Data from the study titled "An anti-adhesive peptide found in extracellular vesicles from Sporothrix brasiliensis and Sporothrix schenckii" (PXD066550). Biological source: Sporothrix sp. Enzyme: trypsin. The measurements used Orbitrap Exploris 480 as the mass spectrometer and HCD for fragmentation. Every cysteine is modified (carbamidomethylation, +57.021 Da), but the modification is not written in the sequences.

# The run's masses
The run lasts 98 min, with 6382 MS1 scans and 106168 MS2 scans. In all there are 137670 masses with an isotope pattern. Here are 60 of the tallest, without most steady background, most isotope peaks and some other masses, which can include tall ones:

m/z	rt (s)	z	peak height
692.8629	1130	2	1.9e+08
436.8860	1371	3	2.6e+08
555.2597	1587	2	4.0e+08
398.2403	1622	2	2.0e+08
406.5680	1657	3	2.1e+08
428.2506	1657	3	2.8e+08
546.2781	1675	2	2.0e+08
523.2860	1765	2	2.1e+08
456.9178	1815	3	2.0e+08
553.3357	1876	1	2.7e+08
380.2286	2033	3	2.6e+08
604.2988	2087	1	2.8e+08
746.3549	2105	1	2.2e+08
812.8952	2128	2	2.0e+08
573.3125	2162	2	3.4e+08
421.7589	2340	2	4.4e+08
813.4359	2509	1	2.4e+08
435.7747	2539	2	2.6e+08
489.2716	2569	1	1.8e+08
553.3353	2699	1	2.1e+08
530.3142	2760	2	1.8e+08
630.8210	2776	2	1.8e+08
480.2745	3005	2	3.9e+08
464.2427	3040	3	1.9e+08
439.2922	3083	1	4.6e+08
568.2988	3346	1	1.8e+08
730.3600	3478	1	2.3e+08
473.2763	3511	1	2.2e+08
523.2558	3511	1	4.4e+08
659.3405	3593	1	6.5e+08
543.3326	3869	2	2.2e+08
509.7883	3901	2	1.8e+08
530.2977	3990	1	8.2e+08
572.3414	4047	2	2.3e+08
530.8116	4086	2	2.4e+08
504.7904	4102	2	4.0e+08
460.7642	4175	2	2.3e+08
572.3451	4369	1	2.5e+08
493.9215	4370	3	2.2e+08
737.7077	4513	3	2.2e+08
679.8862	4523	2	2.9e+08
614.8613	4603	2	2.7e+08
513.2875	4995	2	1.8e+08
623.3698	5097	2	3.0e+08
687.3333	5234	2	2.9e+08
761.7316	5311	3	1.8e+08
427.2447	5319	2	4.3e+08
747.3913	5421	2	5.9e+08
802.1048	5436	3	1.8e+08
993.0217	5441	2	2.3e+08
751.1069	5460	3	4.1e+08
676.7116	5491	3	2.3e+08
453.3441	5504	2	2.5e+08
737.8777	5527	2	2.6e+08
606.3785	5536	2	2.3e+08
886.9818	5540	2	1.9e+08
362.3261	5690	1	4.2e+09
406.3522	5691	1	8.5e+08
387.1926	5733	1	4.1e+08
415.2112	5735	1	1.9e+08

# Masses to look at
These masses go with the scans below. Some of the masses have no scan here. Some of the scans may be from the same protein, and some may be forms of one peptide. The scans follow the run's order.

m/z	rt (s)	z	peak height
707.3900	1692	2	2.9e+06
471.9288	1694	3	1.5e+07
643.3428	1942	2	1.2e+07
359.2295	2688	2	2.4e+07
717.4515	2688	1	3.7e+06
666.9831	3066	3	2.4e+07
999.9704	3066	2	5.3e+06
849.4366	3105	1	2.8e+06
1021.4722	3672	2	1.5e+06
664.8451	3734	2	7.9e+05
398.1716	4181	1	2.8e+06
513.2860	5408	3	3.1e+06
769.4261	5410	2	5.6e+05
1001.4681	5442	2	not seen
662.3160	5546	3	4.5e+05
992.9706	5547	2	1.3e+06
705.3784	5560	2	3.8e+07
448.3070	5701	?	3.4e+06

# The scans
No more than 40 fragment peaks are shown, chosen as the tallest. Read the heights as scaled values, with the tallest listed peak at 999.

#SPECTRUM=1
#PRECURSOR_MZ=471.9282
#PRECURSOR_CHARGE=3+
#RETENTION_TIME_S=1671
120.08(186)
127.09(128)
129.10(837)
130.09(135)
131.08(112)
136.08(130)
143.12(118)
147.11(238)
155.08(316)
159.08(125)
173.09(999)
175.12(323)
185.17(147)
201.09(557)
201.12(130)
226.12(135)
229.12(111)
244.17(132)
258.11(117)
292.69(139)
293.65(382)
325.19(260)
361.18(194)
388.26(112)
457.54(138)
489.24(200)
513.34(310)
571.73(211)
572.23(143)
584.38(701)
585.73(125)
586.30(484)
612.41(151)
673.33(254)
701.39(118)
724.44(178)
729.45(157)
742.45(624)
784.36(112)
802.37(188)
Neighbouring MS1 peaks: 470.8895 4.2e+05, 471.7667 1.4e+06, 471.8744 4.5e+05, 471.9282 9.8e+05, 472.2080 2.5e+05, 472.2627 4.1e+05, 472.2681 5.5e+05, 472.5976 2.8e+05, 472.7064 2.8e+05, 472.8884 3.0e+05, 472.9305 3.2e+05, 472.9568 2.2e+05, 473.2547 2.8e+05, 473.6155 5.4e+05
Peptide: KVTAIVESPQGER (very high, 99%)
Fragment assignments:
y1: 175.12
y5^2: 293.65
y3: 361.18
y4: 489.24
b5: 513.34
y5: 586.30
b6: 612.41
y6: 673.33
y7-H2O: 784.36
y7: 802.37

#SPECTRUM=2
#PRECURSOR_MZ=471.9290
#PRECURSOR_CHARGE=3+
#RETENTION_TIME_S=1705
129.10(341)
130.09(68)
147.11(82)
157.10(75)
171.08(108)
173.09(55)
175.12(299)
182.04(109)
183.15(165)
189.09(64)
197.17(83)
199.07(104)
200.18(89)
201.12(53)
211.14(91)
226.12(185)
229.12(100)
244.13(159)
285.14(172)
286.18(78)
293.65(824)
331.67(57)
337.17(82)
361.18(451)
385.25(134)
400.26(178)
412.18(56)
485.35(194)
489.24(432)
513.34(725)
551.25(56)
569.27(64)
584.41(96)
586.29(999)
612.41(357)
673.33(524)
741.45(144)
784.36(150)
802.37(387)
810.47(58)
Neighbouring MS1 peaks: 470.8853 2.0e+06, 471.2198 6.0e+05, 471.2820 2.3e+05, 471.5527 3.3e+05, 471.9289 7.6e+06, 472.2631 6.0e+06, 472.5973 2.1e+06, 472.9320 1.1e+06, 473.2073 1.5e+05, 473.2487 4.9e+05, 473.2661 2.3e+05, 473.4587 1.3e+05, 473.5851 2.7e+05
The same precursor as scan 1. Recurring here: scan 1's b6, y1, y3, y4, y5, y5^2, y6 and y7.
Peptide: KVTAIVESPQGER (very high, 99%)
Fragment assignments:
int(TA): 173.09
y1: 175.12
a2: 200.18
int(VT): 201.12
b2-NH3: 211.14
int(PQ): 226.12
int(VE): 229.12
y5-NH3^2: 285.14
int(TAI): 286.18
y5^2: 293.65
y6^2: 337.17
y3: 361.18
int(VTAI): 385.25
b4: 400.26
int(PQGE): 412.18
a5: 485.35
y4: 489.24
b5: 513.34
y5-NH3: 569.27
a6: 584.41
y5: 586.29
b6: 612.41
y6: 673.33
b7: 741.45
y7-H2O: 784.36
y7: 802.37
b8-H2O: 810.47

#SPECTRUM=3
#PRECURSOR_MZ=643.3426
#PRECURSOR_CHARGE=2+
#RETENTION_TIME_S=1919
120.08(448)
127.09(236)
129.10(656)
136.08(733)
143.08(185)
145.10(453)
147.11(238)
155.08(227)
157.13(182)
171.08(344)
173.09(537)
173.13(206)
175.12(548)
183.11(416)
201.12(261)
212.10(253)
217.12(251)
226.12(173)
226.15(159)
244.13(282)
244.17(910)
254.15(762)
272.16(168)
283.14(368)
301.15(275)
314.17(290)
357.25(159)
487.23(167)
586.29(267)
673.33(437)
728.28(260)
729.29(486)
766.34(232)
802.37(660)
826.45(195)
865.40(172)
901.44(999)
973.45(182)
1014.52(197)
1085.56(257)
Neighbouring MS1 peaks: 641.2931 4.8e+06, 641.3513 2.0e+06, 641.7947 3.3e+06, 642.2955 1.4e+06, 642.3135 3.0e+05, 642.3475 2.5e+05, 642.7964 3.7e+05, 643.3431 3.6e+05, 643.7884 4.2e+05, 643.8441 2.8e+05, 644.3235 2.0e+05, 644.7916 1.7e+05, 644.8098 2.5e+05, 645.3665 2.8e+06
Against scan 1, the neutral mass is about 128.09 Da lighter. The peaks in common include scan 1's y1, y5, y6 and y7.
Peptide: VTAIVESPQGER (very high, 99%)
Fragment assignments:
int(TA-CO): 145.10
int(TA-H2O): 155.08
int(TA): 173.09
a2: 173.13
y1: 175.12
b2-H2O: 183.11
b2: 201.12
int(PQ): 226.12
a3: 244.17
b3-H2O: 254.15
b3: 272.16
y5: 586.29
y6: 673.33
y7: 802.37
y8: 901.44
y9: 1014.52
y10: 1085.56

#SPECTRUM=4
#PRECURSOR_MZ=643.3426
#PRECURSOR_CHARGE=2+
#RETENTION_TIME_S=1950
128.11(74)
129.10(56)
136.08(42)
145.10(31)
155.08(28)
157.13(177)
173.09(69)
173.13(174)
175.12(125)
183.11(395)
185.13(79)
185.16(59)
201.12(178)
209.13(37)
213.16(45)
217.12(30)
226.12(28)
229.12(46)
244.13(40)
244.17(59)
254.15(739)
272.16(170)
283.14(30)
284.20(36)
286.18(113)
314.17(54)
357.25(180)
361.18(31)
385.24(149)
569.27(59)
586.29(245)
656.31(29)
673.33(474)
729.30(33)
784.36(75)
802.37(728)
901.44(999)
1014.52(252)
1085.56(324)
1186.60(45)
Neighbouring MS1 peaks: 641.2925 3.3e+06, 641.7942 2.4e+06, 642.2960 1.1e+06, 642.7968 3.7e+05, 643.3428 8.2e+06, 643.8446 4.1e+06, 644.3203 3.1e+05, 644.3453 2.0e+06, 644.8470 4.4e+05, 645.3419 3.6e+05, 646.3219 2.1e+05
The same precursor as scan 3. Shared peaks include scan 3's b3, y1, y5, y6, y7, y8, y9 and y10.
Peptide: VTAIVESPQGER (very high, 99%)
Fragment assignments:
int(TA-CO): 145.10
int(TA-H2O): 155.08
int(AI-CO): 157.13
int(TA): 173.09
a2: 173.13
y1: 175.12
b2-H2O: 183.11
int(AI): 185.13
int(IV-CO): 185.16
b2: 201.12
int(IV): 213.16
int(PQ): 226.12
int(VE): 229.12
a3: 244.17
b3-H2O: 254.15
b3: 272.16
int(AIV): 284.20
int(TAI): 286.18
a4: 357.25
y3: 361.18
b4: 385.24
y5-NH3: 569.27
y5: 586.29
y6: 673.33
y7-H2O: 784.36
y7: 802.37
y8: 901.44
y9: 1014.52
y10: 1085.56
y11: 1186.60

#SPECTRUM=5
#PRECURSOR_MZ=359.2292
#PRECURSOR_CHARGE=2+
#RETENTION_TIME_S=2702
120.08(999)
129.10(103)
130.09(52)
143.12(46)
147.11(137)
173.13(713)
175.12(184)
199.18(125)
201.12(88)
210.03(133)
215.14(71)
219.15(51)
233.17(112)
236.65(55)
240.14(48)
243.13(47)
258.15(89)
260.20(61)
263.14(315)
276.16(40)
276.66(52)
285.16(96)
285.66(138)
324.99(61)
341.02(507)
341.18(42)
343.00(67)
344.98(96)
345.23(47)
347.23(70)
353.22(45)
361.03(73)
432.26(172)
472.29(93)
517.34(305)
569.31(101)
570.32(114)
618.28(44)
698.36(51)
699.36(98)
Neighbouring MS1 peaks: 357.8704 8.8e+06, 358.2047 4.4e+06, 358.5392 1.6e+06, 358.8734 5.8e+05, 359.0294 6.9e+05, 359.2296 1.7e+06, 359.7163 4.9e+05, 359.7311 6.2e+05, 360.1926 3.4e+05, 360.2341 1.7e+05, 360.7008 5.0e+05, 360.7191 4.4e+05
Peptide: SLGLSIK (high, 95%)
Fragment assignments:
y1-H2O: 129.10
y1-NH3: 130.09
y1: 147.11
a2: 173.13
b2: 201.12
b3-H2O: 240.14
b3: 258.15
y2: 260.20
y3: 347.23
b4-H2O: 353.22
y5: 517.34

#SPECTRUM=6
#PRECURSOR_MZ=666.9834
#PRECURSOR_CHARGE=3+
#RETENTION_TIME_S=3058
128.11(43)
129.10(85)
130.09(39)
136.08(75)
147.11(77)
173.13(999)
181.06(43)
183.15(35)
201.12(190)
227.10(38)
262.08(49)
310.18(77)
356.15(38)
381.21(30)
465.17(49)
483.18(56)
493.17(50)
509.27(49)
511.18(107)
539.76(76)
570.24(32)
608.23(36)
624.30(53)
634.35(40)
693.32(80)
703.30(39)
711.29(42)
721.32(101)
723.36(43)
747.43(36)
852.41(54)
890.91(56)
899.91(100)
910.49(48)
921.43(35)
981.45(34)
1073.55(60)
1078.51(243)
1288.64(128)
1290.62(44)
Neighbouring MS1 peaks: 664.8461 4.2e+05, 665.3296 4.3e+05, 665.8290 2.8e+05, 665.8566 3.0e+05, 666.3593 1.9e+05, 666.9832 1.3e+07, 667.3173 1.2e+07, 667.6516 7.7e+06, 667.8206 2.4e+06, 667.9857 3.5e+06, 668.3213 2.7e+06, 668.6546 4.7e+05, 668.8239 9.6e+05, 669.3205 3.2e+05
Peptide: TVEEDHPIPEEVDQAYK (very high, 99%)
Fragment assignments:
y1-H2O: 129.10
y1-NH3: 130.09
imm. Y: 136.08
y1: 147.11
a2: 173.13
b2: 201.12
int(PE): 227.10
y2: 310.18
b6^2: 356.15
y3: 381.21
y4: 509.27
int(EEDH): 511.18
y9^2: 539.76
int(PEEVD): 570.24
y5: 624.30
b6: 711.29
y6: 723.36
y7: 852.41
y15-H2O^2: 890.91
y15^2: 899.91
b8: 921.43
y8: 981.45
y9: 1078.51
y11: 1288.64
Another precursor seems to contribute: NM[Oxidation]YYITGESIK, 2+, precursor 667.82. Ions: b2 262.08, y6 634.35, y7 747.43, y8 910.49, y9 1073.55

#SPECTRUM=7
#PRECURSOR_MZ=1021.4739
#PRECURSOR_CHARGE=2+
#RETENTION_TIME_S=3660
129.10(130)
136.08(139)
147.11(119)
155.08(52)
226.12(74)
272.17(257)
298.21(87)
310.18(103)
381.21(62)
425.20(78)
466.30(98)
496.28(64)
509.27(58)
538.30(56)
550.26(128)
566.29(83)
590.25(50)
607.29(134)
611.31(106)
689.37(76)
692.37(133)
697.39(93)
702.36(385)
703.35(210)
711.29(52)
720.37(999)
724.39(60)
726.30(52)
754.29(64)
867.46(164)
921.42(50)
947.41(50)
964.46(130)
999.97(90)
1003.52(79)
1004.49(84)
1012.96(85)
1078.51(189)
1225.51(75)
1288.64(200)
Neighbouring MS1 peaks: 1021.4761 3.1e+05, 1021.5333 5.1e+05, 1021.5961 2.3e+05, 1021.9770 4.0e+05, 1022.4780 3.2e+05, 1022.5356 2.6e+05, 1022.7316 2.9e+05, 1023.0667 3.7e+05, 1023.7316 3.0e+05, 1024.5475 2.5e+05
Peptide: [Carbamyl]-TVEEDHPIPEEVDQAYK (very low, 35%); alternatively another sequence or form (moderate, 65%)
Fragment assignments:
y1-H2O: 129.10
imm. Y: 136.08
y1: 147.11
b2-H2O: 226.12
y2: 310.18
y3: 381.21
y4: 509.27
precursor-NH3^2: 1012.96
y9: 1078.51
y11: 1288.64

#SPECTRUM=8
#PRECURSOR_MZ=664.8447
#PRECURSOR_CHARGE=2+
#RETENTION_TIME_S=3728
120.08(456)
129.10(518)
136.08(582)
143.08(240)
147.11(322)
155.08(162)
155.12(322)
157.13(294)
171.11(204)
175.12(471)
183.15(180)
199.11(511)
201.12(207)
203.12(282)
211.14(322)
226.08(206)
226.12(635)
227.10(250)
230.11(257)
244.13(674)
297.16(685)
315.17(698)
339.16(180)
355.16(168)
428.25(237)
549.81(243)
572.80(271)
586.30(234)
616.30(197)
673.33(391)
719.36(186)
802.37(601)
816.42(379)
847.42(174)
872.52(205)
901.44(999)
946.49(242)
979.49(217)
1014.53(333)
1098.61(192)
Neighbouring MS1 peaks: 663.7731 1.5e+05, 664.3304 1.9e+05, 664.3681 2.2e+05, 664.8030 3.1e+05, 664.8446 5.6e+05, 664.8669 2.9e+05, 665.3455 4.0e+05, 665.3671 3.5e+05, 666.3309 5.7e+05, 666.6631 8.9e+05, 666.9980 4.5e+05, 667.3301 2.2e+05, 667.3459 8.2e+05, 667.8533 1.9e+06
Relative to scan 3, the neutral mass is about 43.00 Da heavier. The peaks in common include scan 3's y1, y5, y6, y7, y8 and y9. Shifted by that mass: scan 3's b2 to 244.13, b3 to 315.17.
Peptide: [Carbamyl]-VTAIVESPQGER (high, 85%); alternatively another sequence or form (very low, 15%)
Fragment assignments:
b1: 143.08
y1: 175.12
b2-H2O: 226.12
b2: 244.13
b3-H2O: 297.16
b3: 315.17
b4: 428.25
y5: 586.30
y6: 673.33
y7: 802.37
y8: 901.44
y9: 1014.53

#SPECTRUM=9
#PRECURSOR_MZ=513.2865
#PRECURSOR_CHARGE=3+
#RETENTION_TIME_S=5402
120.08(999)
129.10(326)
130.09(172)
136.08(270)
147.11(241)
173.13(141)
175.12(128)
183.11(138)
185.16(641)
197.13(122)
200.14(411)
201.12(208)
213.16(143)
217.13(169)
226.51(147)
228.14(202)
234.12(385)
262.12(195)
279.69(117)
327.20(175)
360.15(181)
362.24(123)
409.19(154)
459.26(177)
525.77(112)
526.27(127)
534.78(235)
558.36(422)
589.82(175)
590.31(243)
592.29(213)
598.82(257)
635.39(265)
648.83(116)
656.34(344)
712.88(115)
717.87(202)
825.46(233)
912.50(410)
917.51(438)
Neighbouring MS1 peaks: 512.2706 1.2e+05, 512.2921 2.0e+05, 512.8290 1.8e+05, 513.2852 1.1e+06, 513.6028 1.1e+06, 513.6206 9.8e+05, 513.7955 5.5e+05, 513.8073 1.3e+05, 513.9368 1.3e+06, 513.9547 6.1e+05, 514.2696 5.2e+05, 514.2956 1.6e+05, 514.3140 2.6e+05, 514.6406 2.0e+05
Peptide: VINFFPFDPVSKK (very high, 99%)
Fragment assignments:
imm. F: 120.08
y1-H2O: 129.10
y1-NH3: 130.09
y1: 147.11
a2: 185.16
b2: 213.16
y5^2: 279.69
b3: 327.20
int(PFD): 360.15
y3: 362.24
int(NFF): 409.19
y8^2: 459.26
y5: 558.36
y8: 917.51

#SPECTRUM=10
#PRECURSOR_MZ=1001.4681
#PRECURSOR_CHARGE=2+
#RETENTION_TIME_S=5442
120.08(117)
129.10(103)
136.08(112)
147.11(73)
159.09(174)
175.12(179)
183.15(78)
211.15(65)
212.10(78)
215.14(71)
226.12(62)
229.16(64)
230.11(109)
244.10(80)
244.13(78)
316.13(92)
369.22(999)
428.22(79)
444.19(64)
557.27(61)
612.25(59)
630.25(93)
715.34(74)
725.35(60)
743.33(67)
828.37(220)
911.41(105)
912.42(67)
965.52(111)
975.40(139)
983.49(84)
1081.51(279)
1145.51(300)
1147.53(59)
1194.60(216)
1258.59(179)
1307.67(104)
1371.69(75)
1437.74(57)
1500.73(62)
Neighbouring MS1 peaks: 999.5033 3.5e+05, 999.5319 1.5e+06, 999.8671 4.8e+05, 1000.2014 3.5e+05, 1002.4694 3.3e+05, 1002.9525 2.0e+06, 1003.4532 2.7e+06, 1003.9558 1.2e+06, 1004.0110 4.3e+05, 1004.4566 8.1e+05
Peptide: GEGAWEILGIM[Oxidation]PCSDPPR at M+1 (high, 90%)
Fragment assignments:
imm. W: 159.09
y1: 175.12
int(WE): 316.13
y3: 369.22
b6-H2O: 612.25
b6: 630.25
a7: 715.34
b7: 743.33
y7: 828.37
y8-CH4SO: 911.41
y8: 975.40
y10-CH4SO: 1081.51
y10: 1145.51
y11-CH4SO: 1194.60
y11: 1258.59
y12-CH4SO: 1307.67
y12: 1371.69
y13: 1500.73

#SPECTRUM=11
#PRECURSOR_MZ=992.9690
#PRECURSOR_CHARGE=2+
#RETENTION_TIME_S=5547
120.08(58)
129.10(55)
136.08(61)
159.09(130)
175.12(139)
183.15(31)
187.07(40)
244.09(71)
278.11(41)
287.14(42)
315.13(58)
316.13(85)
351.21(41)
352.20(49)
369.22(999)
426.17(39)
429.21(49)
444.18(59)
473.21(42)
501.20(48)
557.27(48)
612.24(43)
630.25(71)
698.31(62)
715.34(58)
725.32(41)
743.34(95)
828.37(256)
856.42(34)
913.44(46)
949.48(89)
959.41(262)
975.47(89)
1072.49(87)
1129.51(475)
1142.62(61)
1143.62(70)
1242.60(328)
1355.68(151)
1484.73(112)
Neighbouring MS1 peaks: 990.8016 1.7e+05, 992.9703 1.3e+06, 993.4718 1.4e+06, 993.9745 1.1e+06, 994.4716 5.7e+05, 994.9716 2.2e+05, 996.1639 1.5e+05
Peptide: GEGAWEILGIMPCSDPPR (very high, 99%)
Fragment assignments:
imm. W: 159.09
y1: 175.12
b2: 187.07
b3: 244.09
a4: 287.14
b4: 315.13
int(WE): 316.13
y3-H2O: 351.21
y3-NH3: 352.20
y3: 369.22
int(WEI): 429.21
a5: 473.21
b5: 501.20
b6-H2O: 612.24
b6: 630.25
a7: 715.34
b7-H2O: 725.32
b7: 743.34
y7: 828.37
b8: 856.42
b9: 913.44
y8: 959.41
y9: 1072.49
y10: 1129.51
y11: 1242.60
y12: 1355.68
y13: 1484.73

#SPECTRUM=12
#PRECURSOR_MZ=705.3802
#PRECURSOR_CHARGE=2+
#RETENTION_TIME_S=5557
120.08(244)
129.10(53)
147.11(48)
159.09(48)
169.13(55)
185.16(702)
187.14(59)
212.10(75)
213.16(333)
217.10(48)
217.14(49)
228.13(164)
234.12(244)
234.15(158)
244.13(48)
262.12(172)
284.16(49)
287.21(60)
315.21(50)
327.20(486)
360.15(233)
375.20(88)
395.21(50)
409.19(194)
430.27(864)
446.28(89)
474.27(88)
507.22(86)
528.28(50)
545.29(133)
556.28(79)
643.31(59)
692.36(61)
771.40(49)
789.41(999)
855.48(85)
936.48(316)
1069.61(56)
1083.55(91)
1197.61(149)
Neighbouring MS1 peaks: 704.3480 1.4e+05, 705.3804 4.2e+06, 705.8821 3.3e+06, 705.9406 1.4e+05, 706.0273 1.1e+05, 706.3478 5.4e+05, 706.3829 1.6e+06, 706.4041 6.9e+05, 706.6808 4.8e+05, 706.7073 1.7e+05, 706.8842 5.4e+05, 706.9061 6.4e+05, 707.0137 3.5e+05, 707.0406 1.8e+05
Compared with scan 9, this peptide measures about 128.09 Da lighter. The peaks in common include scan 9's b2, b3 and y1. Shifted by that mass, divided by the ion's charge: that scan's y3 to 234.15 (y2 here), y5 to 430.27 (y4 here), y8 to 789.41 (y7 here), y8^2 to 395.21 (y7^2 here).
Peptide: VINFFPFDPVSK (very high, 99%)
Fragment assignments:
imm. F: 120.08
y1-H2O: 129.10
y1: 147.11
a2: 185.16
b2: 213.16
int(IN): 228.13
int(NF-CO): 234.12
y2: 234.15
int(NF): 262.12
int(PVS): 284.16
b3: 327.20
int(PFD): 360.15
int(INF): 375.20
y7^2: 395.21
int(NFF): 409.19
y4: 430.27
b4: 474.27
int(FPFD): 507.22
y5: 545.29
int(PFDPV): 556.28
int(PFDPVS): 643.31
y6: 692.36
y7-H2O: 771.40
y7: 789.41
y8: 936.48
y9: 1083.55

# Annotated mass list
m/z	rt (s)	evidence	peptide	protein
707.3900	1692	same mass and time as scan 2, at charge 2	KVTAIVESPQGER	Plasma membrane ATPase (A0ABP0DGQ8)
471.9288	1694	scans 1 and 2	KVTAIVESPQGER	Plasma membrane ATPase (A0ABP0DGQ8)
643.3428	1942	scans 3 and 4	VTAIVESPQGER	Plasma membrane ATPase (A0ABP0DGQ8)
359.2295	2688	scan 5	SLGLSIK	Plasma membrane ATPase (A0ABP0DGQ8)
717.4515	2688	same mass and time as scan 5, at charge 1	SLGLSIK	Plasma membrane ATPase (A0ABP0DGQ8)
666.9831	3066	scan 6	TVEEDHPIPEEVDQAYK	Plasma membrane ATPase (A0ABP0DGQ8)
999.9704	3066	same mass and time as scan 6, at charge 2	TVEEDHPIPEEVDQAYK	Plasma membrane ATPase (A0ABP0DGQ8)
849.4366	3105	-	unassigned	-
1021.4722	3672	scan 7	[Carbamyl]-TVEEDHPIPEEVDQAYK (only a guess)	Plasma membrane ATPase (A0ABP0DGQ8), if the peptide is right
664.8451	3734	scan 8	[Carbamyl]-VTAIVESPQGER	Plasma membrane ATPase (A0ABP0DGQ8)
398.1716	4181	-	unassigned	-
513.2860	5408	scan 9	VINFFPFDPVSKK	Plasma membrane ATPase (A0ABP0DGQ8)
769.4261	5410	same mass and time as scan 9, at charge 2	VINFFPFDPVSKK	Plasma membrane ATPase (A0ABP0DGQ8)
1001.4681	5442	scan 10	GEGAWEILGIM[Oxidation]PCSDPPR at M+1	Plasma membrane ATPase (A0ABP0DGQ8)
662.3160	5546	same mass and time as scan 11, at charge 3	GEGAWEILGIMPCSDPPR	Plasma membrane ATPase (A0ABP0DGQ8)
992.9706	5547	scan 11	GEGAWEILGIMPCSDPPR	Plasma membrane ATPase (A0ABP0DGQ8)
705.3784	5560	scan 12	VINFFPFDPVSK	Plasma membrane ATPase (A0ABP0DGQ8)
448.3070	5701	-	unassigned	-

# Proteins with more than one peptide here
- Scans 1, 2, 3, 4, 5, 6, 8, 9, 10, 11 and 12: 7 peptides of Plasma membrane ATPase (PMA1_2, A0ABP0DGQ8, Sporothrix epigloea). These scans cover residues 451-475, 489-505, 526-543 and 555-561 of its 927 residues. Scan 7 may belong here too.